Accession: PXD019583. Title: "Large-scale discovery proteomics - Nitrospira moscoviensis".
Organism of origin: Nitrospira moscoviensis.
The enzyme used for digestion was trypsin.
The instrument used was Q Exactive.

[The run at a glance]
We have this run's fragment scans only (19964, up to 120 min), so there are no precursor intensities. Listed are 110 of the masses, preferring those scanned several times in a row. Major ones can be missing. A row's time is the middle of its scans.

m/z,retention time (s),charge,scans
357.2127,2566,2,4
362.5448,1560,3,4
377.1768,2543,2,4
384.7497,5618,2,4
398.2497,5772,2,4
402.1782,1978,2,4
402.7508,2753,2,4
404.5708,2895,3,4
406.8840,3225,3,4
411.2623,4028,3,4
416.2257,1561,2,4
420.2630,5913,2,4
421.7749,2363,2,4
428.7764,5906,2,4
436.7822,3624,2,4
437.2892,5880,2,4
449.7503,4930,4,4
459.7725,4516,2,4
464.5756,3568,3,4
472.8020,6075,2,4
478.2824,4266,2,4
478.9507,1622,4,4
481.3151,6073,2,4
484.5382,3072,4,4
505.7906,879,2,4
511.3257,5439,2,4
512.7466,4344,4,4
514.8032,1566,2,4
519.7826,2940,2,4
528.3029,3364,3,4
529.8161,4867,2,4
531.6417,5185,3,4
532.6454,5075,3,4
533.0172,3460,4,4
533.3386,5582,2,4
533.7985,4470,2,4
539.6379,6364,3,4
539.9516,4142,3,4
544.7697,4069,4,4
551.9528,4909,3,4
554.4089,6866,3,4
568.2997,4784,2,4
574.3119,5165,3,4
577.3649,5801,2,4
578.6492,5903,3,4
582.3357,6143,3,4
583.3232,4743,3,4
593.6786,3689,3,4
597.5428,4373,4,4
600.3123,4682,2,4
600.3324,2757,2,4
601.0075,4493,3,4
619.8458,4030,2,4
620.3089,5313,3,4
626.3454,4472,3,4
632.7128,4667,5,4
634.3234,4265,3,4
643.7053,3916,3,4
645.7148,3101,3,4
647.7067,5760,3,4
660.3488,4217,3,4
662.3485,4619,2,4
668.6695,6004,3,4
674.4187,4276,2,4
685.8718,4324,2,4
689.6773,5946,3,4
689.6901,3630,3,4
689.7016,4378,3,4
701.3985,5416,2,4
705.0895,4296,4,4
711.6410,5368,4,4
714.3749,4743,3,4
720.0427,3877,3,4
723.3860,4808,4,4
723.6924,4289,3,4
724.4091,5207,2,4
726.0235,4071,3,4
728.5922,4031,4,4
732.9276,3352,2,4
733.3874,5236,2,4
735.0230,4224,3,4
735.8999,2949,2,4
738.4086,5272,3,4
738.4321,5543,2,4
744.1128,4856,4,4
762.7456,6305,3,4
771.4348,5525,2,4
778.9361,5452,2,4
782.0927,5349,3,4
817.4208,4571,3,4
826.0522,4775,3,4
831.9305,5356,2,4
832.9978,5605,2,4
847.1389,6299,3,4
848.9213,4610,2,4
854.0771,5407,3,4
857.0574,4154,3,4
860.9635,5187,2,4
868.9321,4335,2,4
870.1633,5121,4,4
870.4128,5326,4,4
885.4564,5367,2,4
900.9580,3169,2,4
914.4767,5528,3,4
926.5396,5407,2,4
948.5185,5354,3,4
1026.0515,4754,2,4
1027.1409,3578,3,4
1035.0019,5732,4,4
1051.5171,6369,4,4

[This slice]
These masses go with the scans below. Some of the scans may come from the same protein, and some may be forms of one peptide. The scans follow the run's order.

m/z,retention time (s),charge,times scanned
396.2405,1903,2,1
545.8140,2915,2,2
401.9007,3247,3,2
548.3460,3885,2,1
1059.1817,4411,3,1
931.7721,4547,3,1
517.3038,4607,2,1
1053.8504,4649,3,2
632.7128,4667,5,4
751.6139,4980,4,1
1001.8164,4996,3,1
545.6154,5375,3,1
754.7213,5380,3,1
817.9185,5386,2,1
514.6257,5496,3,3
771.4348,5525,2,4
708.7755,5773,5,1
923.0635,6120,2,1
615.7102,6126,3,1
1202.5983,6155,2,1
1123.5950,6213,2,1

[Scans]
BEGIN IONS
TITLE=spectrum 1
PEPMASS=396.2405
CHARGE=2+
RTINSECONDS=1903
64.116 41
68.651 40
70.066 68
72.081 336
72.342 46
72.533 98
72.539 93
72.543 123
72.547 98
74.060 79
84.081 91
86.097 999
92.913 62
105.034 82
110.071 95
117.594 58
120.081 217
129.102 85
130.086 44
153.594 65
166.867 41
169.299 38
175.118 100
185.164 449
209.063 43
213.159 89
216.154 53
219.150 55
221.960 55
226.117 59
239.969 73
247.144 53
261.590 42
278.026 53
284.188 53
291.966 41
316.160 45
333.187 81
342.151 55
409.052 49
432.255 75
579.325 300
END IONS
Labelled peaks: 175.118: y1 +R, 333.187: y3 +GT, 432.255: y4 +V, 579.325: y5 +F, 213.159: b2 +IV, 316.160: y3-NH3, 185.164: a2, 219.150: internal VF-CO, 247.144: internal VF, 72.081: Imm-V, 74.060: Imm-T, 86.097: Imm-L/I, 120.081: Imm-F
Best match: IVFVGTR [90%]
From: UDP-N-acetylglucosamine--N-acetylmuramyl-(pentapeptide) pyrophosphoryl-undecaprenol N-acetylglucosamine transferase (murG, A0A0K2G7X5)

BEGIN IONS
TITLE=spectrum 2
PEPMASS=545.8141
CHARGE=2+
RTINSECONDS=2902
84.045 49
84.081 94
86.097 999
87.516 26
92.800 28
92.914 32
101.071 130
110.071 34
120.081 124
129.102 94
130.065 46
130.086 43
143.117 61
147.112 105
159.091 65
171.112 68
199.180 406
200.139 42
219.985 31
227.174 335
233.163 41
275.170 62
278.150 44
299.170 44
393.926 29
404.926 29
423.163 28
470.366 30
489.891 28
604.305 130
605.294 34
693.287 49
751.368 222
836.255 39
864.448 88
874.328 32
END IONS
Labelled peaks: 147.112: y1 +K, 275.170: y3 +GA, 604.305: y7, 751.368: y8 +F, 864.448: y9 +I, 227.174: b2 +LL, 129.102: y1-H2O, 130.086: y1-NH3, 200.139: y2-H2O, 199.180: a2, 84.045: Imm-Q-NH3, 84.081: Imm-K-NH3, 86.097: Imm-L/I, 101.071: Imm-Q, 120.081: Imm-F
Best match: LLIFGGSQGAK [99%]
From: UDP-N-acetylglucosamine--N-acetylmuramyl-(pentapeptide) pyrophosphoryl-undecaprenol N-acetylglucosamine transferase (murG, A0A0K2G7X5)

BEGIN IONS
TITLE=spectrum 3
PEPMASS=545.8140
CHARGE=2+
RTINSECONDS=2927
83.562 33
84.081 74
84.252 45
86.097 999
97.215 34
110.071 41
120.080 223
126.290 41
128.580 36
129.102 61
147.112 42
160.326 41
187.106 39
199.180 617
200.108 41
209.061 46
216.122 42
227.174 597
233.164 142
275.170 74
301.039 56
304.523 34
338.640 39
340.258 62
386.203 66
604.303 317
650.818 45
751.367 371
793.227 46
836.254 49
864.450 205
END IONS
Same precursor as scan 2 and at about the same time. Shared peaks include scan 2's b2, y1, y3, y7, y8 and y9.
Labelled peaks: 147.112: y1 +K, 275.170: y3 +GA, 604.303: y7, 751.367: y8 +F, 864.450: y9 +I, 227.174: b2 +LL, 340.258: b3 +I, 129.102: y1-H2O, 386.203: y4-NH3, 199.180: a2, 84.081: Imm-K-NH3, 86.097: Imm-L/I, 120.080: Imm-F
Best match: LLIFGGSQGAK [99%]
From: UDP-N-acetylglucosamine--N-acetylmuramyl-(pentapeptide) pyrophosphoryl-undecaprenol N-acetylglucosamine transferase (murG, A0A0K2G7X5)

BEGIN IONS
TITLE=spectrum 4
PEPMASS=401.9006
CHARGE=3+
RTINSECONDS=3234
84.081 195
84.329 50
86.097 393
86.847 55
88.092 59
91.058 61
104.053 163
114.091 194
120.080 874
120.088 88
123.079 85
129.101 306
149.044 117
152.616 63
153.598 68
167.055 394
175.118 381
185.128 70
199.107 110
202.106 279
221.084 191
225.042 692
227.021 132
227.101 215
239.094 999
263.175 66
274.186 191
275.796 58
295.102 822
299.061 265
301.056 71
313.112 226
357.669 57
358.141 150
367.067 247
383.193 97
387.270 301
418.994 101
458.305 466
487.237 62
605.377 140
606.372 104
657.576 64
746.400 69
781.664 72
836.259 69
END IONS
Labelled peaks: 175.118: y1 +R, 274.186: y2 +V, 387.270: y3 +L, 458.305: y4 +A, 605.377: y5 +F, 358.141: internal PEM, 84.081: Imm-K-NH3, 86.097: Imm-L/I, 104.053: Imm-M, 120.080: Imm-F
Best match: LKPEMFALVR [99%]
From: Putative Cation efflux system protein CzcB (NITMOv2_3909, A0A0K2GH59)

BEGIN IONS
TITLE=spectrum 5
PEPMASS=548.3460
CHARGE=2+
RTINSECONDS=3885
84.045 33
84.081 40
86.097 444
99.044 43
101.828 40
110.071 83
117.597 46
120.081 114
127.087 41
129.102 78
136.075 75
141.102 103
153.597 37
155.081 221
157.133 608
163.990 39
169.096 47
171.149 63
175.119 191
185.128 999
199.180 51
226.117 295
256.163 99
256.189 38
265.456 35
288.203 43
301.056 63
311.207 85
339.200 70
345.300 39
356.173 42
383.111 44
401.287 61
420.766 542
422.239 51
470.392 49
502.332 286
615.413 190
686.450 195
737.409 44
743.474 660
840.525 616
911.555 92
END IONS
Labelled peaks: 175.119: y1 +R, 288.203: y2 +L, 401.287: y3 +L, 502.332: y4 +T, 615.413: y5 +L, 686.450: y6 +A, 743.474: y7 +G, 840.525: y8 +P, 420.766: y8++, 911.555: y9 +A, 185.128: b2 +AL, 256.163: b3 +A, 157.133: a2, 127.087: internal PG-CO, 141.102: internal AP-CO, 155.081: internal PG, 169.096: internal AP, 226.117: internal APG, 339.200: internal LAPG, 86.097: Imm-L/I
Best match: ALAPGALTLLR [99%]
From: Sigma-54 dependent DNA-binding response regulator (NITMOv2_0987, A0A0K2G992)

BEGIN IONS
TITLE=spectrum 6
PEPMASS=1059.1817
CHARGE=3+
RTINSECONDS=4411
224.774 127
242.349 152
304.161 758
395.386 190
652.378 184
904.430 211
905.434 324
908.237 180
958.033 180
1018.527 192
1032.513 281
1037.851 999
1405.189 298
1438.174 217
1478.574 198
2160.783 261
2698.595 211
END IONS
Labelled peaks: 304.161: y2 +ER, 652.378: b6, 904.430: b16++, 1037.851: precursor-CH4SO+++
Best match: RLPGVEQAHSC(cam)FGRPDIIM(ox)FISTQDER [60%]
From: Putative Regulator protein, AsnC family (NITMOv2_2239, A0A0K2GCH1), if the peptide is right

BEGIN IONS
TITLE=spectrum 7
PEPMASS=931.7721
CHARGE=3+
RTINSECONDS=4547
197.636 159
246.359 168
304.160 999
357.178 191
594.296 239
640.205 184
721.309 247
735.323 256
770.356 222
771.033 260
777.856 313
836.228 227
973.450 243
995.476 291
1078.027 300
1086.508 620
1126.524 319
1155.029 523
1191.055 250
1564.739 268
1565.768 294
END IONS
Labelled peaks: 304.160: y2 +ER, 735.323: y6, 995.476: y8 +FI, 1126.524: y9 +M, 1086.508: y18++, 1155.029: y19++ +H, 721.309: b13++, 777.856: b14++ +I, 973.450: b17++ +IMF
Best match: GVEQAHSC(cam)FGRPDIIMFISTQDER [90%]
From: Putative Regulator protein, AsnC family (NITMOv2_2239, A0A0K2GCH1)

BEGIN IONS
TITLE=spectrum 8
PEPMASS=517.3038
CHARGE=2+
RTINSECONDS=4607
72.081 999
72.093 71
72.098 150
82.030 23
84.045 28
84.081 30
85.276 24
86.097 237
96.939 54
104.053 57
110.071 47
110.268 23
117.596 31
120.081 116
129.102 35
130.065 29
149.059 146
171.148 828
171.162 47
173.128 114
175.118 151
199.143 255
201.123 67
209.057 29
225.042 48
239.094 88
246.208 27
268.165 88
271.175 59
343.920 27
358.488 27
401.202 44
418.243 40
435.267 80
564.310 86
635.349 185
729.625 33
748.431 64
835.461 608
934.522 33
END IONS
Labelled peaks: 175.118: y1 +R, 435.267: y3 +FL, 564.310: y4 +E, 635.349: y5 +A, 748.431: y6 +L, 835.461: y7 +S, 934.522: y8 +V, 199.143: b2 +VV, 271.175: y2-NH3, 418.243: y3-NH3, 268.165: b3-H2O, 171.148: a2, 173.128: internal SL-CO, 201.123: internal SL, 401.202: internal SLAE, 72.081: Imm-V, 84.045: Imm-E-H2O, 86.097: Imm-L/I, 120.081: Imm-F
Best match: VVSLAEFLR [99%]
From: Putative Cation efflux system protein CzcB (NITMOv2_3909, A0A0K2GH59)

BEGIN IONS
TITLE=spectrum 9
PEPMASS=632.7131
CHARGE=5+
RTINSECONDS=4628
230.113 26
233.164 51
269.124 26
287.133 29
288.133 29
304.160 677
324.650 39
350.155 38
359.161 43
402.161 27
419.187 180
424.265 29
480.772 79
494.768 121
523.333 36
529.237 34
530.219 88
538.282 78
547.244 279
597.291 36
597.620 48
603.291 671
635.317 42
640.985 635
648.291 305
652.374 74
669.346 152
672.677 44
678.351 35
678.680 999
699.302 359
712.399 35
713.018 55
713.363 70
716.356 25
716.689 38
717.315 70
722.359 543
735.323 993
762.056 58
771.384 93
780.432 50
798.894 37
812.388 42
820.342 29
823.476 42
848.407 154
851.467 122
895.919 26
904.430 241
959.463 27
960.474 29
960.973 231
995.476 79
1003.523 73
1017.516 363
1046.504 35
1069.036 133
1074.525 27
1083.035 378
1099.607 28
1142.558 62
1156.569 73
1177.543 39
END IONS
Relative to scan 7, this peptide measures about 366.23 Da heavier. The peaks in common include scan 7's y2, y6 and y8. Shifted by that mass, divided by the ion's charge: that scan's b13++ to 904.430 (b16++ here), b14++ to 960.973 (b17++ here), b17++ to 1156.569 (b20++ here).
Labelled peaks: 304.160: y2 +ER, 419.187: y3 +D, 547.244: y4 +Q, 648.291: y5 +T, 324.650: y5++, 735.323: y6 +S, 848.407: y7 +I, 995.476: y8 +F, 424.265: b4, 523.333: b5 +V, 652.374: b6 +E, 780.432: b7 +Q, 851.467: b8 +A, 494.768: b9++ +H, 538.282: b10++ +S, 904.430: b16++, 603.291: b16+++, 960.973: b17++ +I, 640.985: b17+++, 1017.516: b18++ +I, 678.680: b18+++, 1083.035: b19++ +M, 722.359: b19+++, 1156.569: b20++ +F, 771.384: b20+++, 287.133: y2-NH3, 402.161: y3-NH3, 529.237: y4-H2O, 530.219: y4-NH3, 717.315: y6-H2O, 359.161: y6-H2O++, 895.919: b16-NH3++, 1074.525: b19-NH3++, 823.476: a8, 230.113: internal TQ
Best match: RLPGVEQAHSC(cam)FGRPDIIMFISTQDER [99%]
From: Putative Regulator protein, AsnC family (NITMOv2_2239, A0A0K2GCH1)

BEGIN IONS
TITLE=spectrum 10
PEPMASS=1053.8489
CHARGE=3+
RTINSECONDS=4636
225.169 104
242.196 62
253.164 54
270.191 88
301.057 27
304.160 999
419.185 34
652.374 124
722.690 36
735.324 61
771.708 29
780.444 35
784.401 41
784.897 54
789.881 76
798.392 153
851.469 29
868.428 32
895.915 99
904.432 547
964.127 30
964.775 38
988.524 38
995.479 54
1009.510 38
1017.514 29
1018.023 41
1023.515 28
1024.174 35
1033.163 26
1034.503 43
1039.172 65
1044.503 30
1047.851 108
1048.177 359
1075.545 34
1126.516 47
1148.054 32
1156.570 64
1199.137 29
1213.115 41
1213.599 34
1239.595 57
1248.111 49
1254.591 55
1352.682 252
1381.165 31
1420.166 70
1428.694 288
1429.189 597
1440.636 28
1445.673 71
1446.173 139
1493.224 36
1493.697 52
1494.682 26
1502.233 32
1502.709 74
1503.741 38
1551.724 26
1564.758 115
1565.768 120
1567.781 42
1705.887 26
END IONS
The same neutral mass as scan 9, at another charge and at about the same time. Shared peaks include that scan's b8, b16++, b18++, b20++, y2, y3, y6 and y8.
Labelled peaks: 304.160: y2 +ER, 419.185: y3 +D, 735.324: y6 +STQ, 995.479: y8 +FI, 1126.516: y9 +M, 1239.595: y10 +I, 1352.682: y11 +I, 1564.758: y13 +PD, 1254.591: y21++, 1445.673: y25++, 964.127: y25+++, 1502.233: y26++ +L, 270.191: b2 +RL, 652.374: b6, 851.469: b8 +QA, 988.524: b9 +H, 798.392: b14++, 904.432: b16++ +PD, 1017.514: b18++ +II, 1156.570: b20++ +MF, 1213.115: b21++ +I, 1428.694: b25++, 1493.224: b26++ +E, 1493.697: y26-NH3++, 253.164: b2-NH3, 789.881: b14-NH3++, 895.915: b16-NH3++, 1148.054: b20-NH3++, 1248.111: b22-NH3++, 1420.166: b25-NH3++, 242.196: a2, 1047.851: precursor-H2O+++, 1048.177: precursor-NH3+++, 1018.023: b18++ iso1, 1429.189: b25++ iso1, 1446.173: y25++ iso1, 1565.768: y13 iso1
Best match: RLPGVEQAHSC(cam)FGRPDIIMFISTQDER [99%]
From: Putative Regulator protein, AsnC family (NITMOv2_2239, A0A0K2GCH1)

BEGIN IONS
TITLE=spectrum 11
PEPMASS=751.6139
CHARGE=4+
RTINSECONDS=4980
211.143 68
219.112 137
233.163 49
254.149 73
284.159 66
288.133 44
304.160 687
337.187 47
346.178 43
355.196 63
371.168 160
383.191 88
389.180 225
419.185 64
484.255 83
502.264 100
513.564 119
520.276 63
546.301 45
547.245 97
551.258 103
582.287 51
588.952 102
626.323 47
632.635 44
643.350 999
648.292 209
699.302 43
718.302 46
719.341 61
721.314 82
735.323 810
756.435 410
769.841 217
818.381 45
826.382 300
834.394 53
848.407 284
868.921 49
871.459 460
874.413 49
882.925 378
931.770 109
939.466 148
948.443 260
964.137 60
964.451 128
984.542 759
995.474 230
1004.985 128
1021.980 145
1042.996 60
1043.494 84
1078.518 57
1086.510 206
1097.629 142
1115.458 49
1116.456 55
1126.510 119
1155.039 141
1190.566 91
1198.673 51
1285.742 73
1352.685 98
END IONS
Against scan 10, the neutral mass is about 156.10 Da lighter. Shared peaks include that scan's y2, y3, y6, y8, y9 and y11. Moved by the same mass, divided by the ion's charge: that scan's b16++ to 826.382 (b15++ here), b18++ to 939.466 (b17++ here), b20++ to 1078.518 (b19++ here).
Labelled peaks: 304.160: y2 +ER, 419.185: y3 +D, 547.245: y4 +Q, 648.292: y5 +T, 735.323: y6 +S, 848.407: y7 +I, 995.474: y8 +F, 1126.510: y9 +M, 1352.685: y11 +II, 1042.996: y17++, 1086.510: y18++ +S, 1155.039: y19++ +H, 1190.566: y20++ +A, 931.770: y24+++, 211.143: b2 +LP, 826.382: b15++, 551.258: b15+++, 882.925: b16++ +I, 588.952: b16+++, 939.466: b17++ +I, 1004.985: b18++ +M, 1078.518: b19++ +F, 718.302: y6-NH3, 874.413: b16-NH3++, 254.149: internal PGV, 383.191: internal PGVE, 582.287: internal PGVEQA, 1043.494: y17++ iso1
Best match: LPGVEQAHSC(cam)FGRPDIIMFISTQDER [99%]
From: Putative Regulator protein, AsnC family (NITMOv2_2239, A0A0K2GCH1)

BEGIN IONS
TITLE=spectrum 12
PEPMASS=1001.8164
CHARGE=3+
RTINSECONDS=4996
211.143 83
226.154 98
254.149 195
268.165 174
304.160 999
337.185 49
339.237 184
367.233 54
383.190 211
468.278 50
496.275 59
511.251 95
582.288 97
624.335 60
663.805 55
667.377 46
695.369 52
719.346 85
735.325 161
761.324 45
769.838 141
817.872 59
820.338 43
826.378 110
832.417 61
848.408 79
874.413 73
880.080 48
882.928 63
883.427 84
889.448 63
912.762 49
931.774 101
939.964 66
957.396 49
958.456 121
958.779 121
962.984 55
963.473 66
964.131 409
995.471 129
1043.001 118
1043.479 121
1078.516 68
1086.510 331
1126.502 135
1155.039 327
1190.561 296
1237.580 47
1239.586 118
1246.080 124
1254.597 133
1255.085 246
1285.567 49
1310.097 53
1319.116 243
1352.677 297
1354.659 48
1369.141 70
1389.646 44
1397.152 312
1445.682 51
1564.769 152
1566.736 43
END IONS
Same neutral mass as scan 11, in a different charge state and at about the same time. Recurring here: that scan's y8, y9, y11, y17++, y18++, y19++, y20++ and y24+++.
Labelled peaks: 304.160: y2 +ER, 735.325: y6, 848.408: y7 +I, 995.471: y8 +F, 1126.502: y9 +M, 1239.586: y10 +I, 1352.677: y11 +I, 1564.769: y13 +PD, 889.448: y15++ +GR, 962.984: y16++ +F, 1043.001: y17++ +C(cam), 1086.510: y18++ +S, 1155.039: y19++ +H, 1190.561: y20++ +A, 1254.597: y21++ +Q, 1319.116: y22++ +E, 912.762: y23+++ +V, 1397.152: y24++ +G, 931.774: y24+++, 1445.682: y25++ +P, 211.143: b2 +LP, 268.165: b3 +G, 367.233: b4 +V, 496.275: b5 +E, 624.335: b6 +Q, 695.369: b7 +A, 832.417: b8 +H, 826.378: b15++, 882.928: b16++ +I, 1078.516: b19++ +IMF, 1246.080: y21-NH3++, 1310.097: y22-H2O++, 817.872: b15-NH3++, 874.413: b16-NH3++, 339.237: a4, 468.278: a5, 667.377: a7, 254.149: internal PGV, 383.190: internal PGVE, 511.251: internal PGVEQ, 582.288: internal PGVEQA, 883.427: b16++ iso1
Best match: LPGVEQAHSC(cam)FGRPDIIMFISTQDER [99%]
From: Putative Regulator protein, AsnC family (NITMOv2_2239, A0A0K2GCH1)

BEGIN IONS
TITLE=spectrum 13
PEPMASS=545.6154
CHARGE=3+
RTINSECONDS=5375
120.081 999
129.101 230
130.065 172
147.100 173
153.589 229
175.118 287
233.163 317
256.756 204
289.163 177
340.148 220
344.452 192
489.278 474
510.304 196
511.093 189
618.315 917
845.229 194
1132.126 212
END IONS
Labelled peaks: 175.118: y1 +R, 289.163: y2 +N, 489.278: y4 +SL, 618.315: b5, 233.163: a2, 120.081: Imm-F
Best match: FLEEVAQTVESLNR [90%]
From: Putative Cell division protein DivIVA (NITMOv2_0633, A0A0K2G888)

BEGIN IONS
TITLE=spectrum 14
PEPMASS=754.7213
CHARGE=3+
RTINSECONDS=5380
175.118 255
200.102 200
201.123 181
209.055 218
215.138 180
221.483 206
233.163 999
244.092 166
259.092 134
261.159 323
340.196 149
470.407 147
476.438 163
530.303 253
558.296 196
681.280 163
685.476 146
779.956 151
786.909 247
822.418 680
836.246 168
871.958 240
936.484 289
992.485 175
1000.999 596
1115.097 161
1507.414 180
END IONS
Labelled peaks: 175.118: y1 +R, 530.303: y5, 558.296: y10++, 786.909: y14++, 822.418: y15++ +A, 871.958: y16++ +V, 936.484: y17++ +E, 1000.999: y18++ +E, 261.159: b2 +FL, 992.485: y18-NH3++, 233.163: a2, 200.102: internal AQ, 201.123: internal TV, 259.092: internal EE
Best match: FLEEVAQTVESLNRDNGALR as its M+1 isotope [90%]
From: Putative Cell division protein DivIVA (NITMOv2_0633, A0A0K2G888)

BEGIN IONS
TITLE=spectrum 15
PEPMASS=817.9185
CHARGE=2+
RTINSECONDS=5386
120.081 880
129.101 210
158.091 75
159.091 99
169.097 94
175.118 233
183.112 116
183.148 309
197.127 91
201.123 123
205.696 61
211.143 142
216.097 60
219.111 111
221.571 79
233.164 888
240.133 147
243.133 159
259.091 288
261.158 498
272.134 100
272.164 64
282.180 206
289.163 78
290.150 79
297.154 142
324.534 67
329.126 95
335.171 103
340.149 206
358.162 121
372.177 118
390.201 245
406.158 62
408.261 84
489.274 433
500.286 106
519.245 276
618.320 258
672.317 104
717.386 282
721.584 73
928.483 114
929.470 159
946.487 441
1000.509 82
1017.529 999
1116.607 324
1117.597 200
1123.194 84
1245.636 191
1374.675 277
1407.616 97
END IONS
The same neutral mass as scan 13, at another charge and at about the same time. Recurring here: scan 13's b5, y1, y2 and y4.
Labelled peaks: 175.118: y1 +R, 289.163: y2 +N, 489.274: y4 +SL, 717.386: y6 +VE, 946.487: y8 +QT, 1116.607: y10 +VA, 1245.636: y11 +E, 1374.675: y12 +E, 261.158: b2 +FL, 390.201: b3 +E, 519.245: b4 +E, 618.320: b5 +V, 1017.529: b9, 158.091: y1-NH3, 272.134: y2-NH3, 928.483: y8-H2O, 929.470: y8-NH3, 1000.509: b9-NH3, 233.164: a2, 183.112: internal TV-H2O, 201.123: internal TV, 243.133: internal LE, 259.091: internal EE, 340.149: internal EEV-H2O, 358.162: internal EEV, 372.177: internal LEE, 120.081: Imm-F
Best match: FLEEVAQTVESLNR [99%]
From: Putative Cell division protein DivIVA (NITMOv2_0633, A0A0K2G888)

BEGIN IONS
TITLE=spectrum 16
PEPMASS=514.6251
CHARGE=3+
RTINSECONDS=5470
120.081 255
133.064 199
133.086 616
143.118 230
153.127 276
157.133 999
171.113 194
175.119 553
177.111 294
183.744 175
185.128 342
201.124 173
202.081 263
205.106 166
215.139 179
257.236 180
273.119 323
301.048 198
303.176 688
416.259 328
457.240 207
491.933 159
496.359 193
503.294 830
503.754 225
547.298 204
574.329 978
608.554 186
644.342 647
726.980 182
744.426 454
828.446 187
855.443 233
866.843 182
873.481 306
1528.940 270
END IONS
Labelled peaks: 175.119: y1 +R, 303.176: y3 +AG, 416.259: y4 +L, 503.294: y5 +S, 574.329: y6 +A, 744.426: y8 +GL, 873.481: y9 +E, 185.128: b2 +AI, 457.240: b5 +NSA, 855.443: b9, 157.133: a2, 143.118: internal AV-CO, 171.113: internal AV, 201.124: internal SL, 202.081: internal NS, 273.119: internal NSA
Best match: AINSAVIEGLASLAGR [99%]
From: UDP-N-acetylglucosamine--N-acetylmuramyl-(pentapeptide) pyrophosphoryl-undecaprenol N-acetylglucosamine transferase (murG, A0A0K2G7X5)

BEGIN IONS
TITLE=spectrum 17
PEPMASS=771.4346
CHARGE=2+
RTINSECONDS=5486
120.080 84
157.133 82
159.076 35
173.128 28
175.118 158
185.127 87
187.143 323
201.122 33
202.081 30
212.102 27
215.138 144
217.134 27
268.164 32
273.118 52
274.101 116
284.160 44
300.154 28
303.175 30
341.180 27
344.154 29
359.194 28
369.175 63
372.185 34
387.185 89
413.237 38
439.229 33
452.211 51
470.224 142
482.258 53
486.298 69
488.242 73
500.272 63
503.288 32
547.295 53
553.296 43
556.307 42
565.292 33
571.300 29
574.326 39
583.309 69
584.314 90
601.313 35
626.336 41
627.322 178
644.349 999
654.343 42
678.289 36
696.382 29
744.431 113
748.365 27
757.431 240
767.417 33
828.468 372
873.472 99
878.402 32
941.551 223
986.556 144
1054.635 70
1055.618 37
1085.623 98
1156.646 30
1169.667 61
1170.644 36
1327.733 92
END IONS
Same neutral mass as scan 16, at another charge and at about the same time. Recurring here: scan 16's b2, y1, y3, y5, y6, y8 and y9.
Labelled peaks: 175.118: y1 +R, 303.175: y3 +AG, 503.288: y5 +SL, 574.326: y6 +A, 744.431: y8 +GL, 873.472: y9 +E, 986.556: y10 +I, 1085.623: y11 +V, 185.127: b2 +AI, 556.307: b6, 369.175: b4-NH3, 439.229: b5-H2O, 157.133: a2
Best match: AINSAVIEGLASLAGR [99%]
From: UDP-N-acetylglucosamine--N-acetylmuramyl-(pentapeptide) pyrophosphoryl-undecaprenol N-acetylglucosamine transferase (murG, A0A0K2G7X5)
Another precursor seems to contribute: TLSADLLALPPFQR (2+, m/z 771.44): 215.138: b2, 547.295: y4, 601.313: b6, 644.349: y5, 757.431: y6, 828.468: y7, 941.551: y8, 1054.635: y9, 1327.733: y12

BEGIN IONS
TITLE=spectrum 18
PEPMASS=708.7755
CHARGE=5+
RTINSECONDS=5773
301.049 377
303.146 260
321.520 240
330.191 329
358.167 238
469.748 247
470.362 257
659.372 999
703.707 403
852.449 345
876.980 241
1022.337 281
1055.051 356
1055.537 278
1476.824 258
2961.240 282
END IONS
Labelled peaks: 659.372: y5, 330.191: y5++, 876.980: y15++, 1055.051: y18++ +PMQ, 703.707: y18+++
Best match: DLKDGIAASGFLELPMQVDHSITLSQLPLHHR as its M+1 isotope [60%]
From: PIN domain-containing protein (NITMOv2_2772, A0A0K2GE00), if the peptide is right

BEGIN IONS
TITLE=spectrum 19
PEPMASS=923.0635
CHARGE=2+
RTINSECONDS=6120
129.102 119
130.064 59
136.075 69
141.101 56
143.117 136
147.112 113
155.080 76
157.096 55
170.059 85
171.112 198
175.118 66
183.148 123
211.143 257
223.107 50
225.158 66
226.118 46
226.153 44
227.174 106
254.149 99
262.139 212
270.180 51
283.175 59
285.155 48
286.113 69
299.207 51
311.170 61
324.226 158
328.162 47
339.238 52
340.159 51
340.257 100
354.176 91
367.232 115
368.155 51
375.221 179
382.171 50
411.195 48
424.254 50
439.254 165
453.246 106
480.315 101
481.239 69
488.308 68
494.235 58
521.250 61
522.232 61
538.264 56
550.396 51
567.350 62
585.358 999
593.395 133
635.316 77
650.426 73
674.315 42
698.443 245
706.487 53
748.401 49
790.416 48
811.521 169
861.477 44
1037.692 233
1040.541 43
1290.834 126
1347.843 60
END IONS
Labelled peaks: 147.112: y1 +K, 262.139: y2 +D, 375.221: y3 +I, 488.308: y4 +L, 585.358: y5 +P, 698.443: y6 +L, 811.521: y7 +L, 1037.692: y9 +II, 1290.834: y12 +PGV, 1347.843: y13 +G, 171.112: b2 +GL, 270.180: b3 +V, 129.102: y1-H2O, 567.350: y5-H2O, 481.239: b6-NH3, 538.264: b7-NH3, 635.316: b8-NH3, 790.416: b10-H2O, 143.117: a2, 155.080: internal GP, 157.096: internal VG, 183.148: internal LP-CO, 211.143: internal LP, 227.174: internal II, 254.149: internal PGV, 286.113: internal GGNG, 311.170: internal GPGV, 324.226: internal LLP, 328.162: internal VGGN, 340.257: internal IIL, 367.232: internal PGVI, 439.254: internal PLID, 480.315: internal PGVII
Best match: GLVGGNGPGVIILLPLIDK [99%]
From: Protein QmcA (NITMOv2_0375, A0A0K2G754)

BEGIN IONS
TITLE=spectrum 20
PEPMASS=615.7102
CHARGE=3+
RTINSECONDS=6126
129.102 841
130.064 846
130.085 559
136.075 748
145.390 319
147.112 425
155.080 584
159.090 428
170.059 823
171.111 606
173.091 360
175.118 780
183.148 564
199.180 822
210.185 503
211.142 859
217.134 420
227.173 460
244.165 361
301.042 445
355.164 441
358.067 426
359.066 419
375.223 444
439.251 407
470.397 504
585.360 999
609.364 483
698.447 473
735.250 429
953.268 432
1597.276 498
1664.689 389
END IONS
Same neutral mass as scan 19, in a different charge state and at about the same time. Shared peaks include that scan's b2, y1, y3, y5 and y6.
Labelled peaks: 147.112: y1 +K, 375.223: y3 +ID, 585.360: y5 +PL, 698.447: y6 +L, 171.111: b2 +GL, 129.102: y1-H2O, 130.085: y1-NH3
Best match: GLVGGNGPGVIILLPLIDK [90%]
From: Protein QmcA (NITMOv2_0375, A0A0K2G754)

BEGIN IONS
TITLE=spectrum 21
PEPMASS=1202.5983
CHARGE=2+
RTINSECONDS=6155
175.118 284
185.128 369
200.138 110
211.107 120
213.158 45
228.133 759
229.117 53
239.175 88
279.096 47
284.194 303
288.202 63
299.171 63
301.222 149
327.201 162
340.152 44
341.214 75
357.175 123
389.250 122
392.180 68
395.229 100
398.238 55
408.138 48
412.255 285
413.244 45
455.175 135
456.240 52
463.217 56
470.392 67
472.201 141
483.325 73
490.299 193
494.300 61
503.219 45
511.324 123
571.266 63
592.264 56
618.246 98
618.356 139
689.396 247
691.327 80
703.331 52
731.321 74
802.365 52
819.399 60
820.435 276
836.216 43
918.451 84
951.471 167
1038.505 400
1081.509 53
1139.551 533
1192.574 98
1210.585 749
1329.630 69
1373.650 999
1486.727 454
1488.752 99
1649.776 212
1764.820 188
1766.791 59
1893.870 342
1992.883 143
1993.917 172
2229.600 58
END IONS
Labelled peaks: 175.118: y1 +R, 288.202: y2 +L, 389.250: y3 +T, 490.299: y4 +T, 618.356: y5 +Q, 689.396: y6 +A, 820.435: y7 +M, 951.471: y8 +M, 1038.505: y9 +S, 1139.551: y10 +T, 1210.585: y11 +A, 1373.650: y12 +Y, 1486.727: y13 +L, 1649.776: y14 +Y, 1764.820: y15 +D, 1893.870: y16 +E, 185.128: b2 +AI, 284.194: b3 +V, 412.255: b4 +Q, 511.324: b5 +V, 918.451: b8 +EDY, 1192.574: y11-H2O, 395.229: b4-NH3, 494.300: b5-NH3, 483.325: a5, 200.138: internal VQ-CO, 211.107: internal VE-H2O, 213.158: internal IV, 228.133: internal VQ, 229.117: internal VE, 279.096: internal DY, 327.201: internal VQV, 341.214: internal IVQ, 357.175: internal QVE, 392.180: internal DYL, 408.138: internal EDY, 456.240: internal VQVE, 472.201: internal QVED
Best match: AIVQVEDYLYATSMMAQTTLR [99%]
From: Protein QmcA (NITMOv2_0375, A0A0K2G754)

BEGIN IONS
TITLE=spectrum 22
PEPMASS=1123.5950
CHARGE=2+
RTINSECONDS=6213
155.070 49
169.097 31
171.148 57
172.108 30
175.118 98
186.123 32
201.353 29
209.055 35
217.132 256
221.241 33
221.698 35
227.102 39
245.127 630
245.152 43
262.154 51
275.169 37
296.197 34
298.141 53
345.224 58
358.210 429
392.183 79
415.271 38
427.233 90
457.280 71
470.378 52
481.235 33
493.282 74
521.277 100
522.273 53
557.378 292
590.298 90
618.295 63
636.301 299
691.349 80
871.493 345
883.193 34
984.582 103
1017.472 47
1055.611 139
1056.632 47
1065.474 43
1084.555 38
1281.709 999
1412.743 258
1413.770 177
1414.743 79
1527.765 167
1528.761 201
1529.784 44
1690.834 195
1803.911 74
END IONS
Labelled peaks: 175.118: y1 +R, 345.224: y3 +VA, 557.378: y5 +LV, 871.493: y9, 984.582: y10 +I, 1055.611: y11 +A, 1281.709: y13 +PE, 1412.743: y14 +M, 1527.765: y15 +D, 1690.834: y16 +Y, 1803.911: y17 +L, 296.197: b3 +VVP, 171.148: a2, 217.132: internal PF-CO, 227.102: internal PE, 245.127: internal PF, 358.210: internal PFL, 457.280: internal VPFL, 636.301: internal PFLYD, 1528.761: y15 iso1
Best match: VVPFLYDMPEAIGAADLVVAR [99%]
From: UDP-N-acetylglucosamine--N-acetylmuramyl-(pentapeptide) pyrophosphoryl-undecaprenol N-acetylglucosamine transferase (murG, A0A0K2G7X5)

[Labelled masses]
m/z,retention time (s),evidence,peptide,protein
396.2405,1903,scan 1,IVFVGTR,murG
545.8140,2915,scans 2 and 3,LLIFGGSQGAK,murG
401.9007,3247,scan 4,LKPEMFALVR,Putative Cation efflux system protein CzcB (A0A0K2GH59)
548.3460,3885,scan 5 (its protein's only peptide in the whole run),ALAPGALTLLR,Sigma-54 dependent DNA-binding response regulator (A0A0K2G992) (rests on one peptide)
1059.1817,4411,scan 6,RLPGVEQAHSC(cam)FGRPDIIM(ox)FISTQDER (uncertain),"Putative Regulator protein, AsnC family (A0A0K2GCH1), if the peptide is right"
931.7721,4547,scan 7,GVEQAHSC(cam)FGRPDIIMFISTQDER,"Putative Regulator protein, AsnC family (A0A0K2GCH1)"
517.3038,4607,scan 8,VVSLAEFLR,Putative Cation efflux system protein CzcB (A0A0K2GH59)
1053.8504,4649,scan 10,RLPGVEQAHSC(cam)FGRPDIIMFISTQDER,"Putative Regulator protein, AsnC family (A0A0K2GCH1)"
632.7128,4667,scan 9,RLPGVEQAHSC(cam)FGRPDIIMFISTQDER,"Putative Regulator protein, AsnC family (A0A0K2GCH1)"
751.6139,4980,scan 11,LPGVEQAHSC(cam)FGRPDIIMFISTQDER,"Putative Regulator protein, AsnC family (A0A0K2GCH1)"
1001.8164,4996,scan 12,LPGVEQAHSC(cam)FGRPDIIMFISTQDER,"Putative Regulator protein, AsnC family (A0A0K2GCH1)"
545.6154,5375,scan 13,FLEEVAQTVESLNR,Putative Cell division protein DivIVA (A0A0K2G888)
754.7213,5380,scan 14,FLEEVAQTVESLNRDNGALR as its M+1 isotope,Putative Cell division protein DivIVA (A0A0K2G888)
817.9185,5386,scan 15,FLEEVAQTVESLNR,Putative Cell division protein DivIVA (A0A0K2G888)
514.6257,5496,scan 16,AINSAVIEGLASLAGR,murG
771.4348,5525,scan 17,AINSAVIEGLASLAGR,murG
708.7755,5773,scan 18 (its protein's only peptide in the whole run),DLKDGIAASGFLELPMQVDHSITLSQLPLHHR as its M+1 isotope (uncertain),"PIN domain-containing protein (A0A0K2GE00), if the peptide is right (rests on one peptide)"
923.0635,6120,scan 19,GLVGGNGPGVIILLPLIDK,Protein QmcA (A0A0K2G754)
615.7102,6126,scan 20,GLVGGNGPGVIILLPLIDK,Protein QmcA (A0A0K2G754)
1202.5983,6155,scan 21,AIVQVEDYLYATSMMAQTTLR,Protein QmcA (A0A0K2G754)
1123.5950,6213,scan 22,VVPFLYDMPEAIGAADLVVAR,murG

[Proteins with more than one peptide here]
- Scans 1, 2, 3, 16, 17 and 22: 4 peptides of UDP-N-acetylglucosamine--N-acetylmuramyl-(pentapeptide) pyrophosphoryl-undecaprenol N-acetylglucosamine transferase (murG, A0A0K2G7X5). These scans cover residues 33-39, 187-213 and 244-264 of its 375 residues.
- Scans 4 and 8: 2 peptides of Putative Cation efflux system protein CzcB (NITMOv2_3909, A0A0K2GH59). These scans cover residues 159-167 and 308-317 of its 400 residues.
- Scans 7, 9, 10, 11 and 12: 3 peptides of Putative Regulator protein, AsnC family (NITMOv2_2239, A0A0K2GCH1). These scans cover residues 25-51 of its 78 residues. Scan 6 may belong here too.
- Scans 13, 14 and 15: 2 peptides of Putative Cell division protein DivIVA (NITMOv2_0633, A0A0K2G888). These scans cover residues 32-51 of its 174 residues.
- Scans 19, 20 and 21: 2 peptides of Protein QmcA (NITMOv2_0375, A0A0K2G754). These scans cover residues 40-58 and 100-120 of its 254 residues.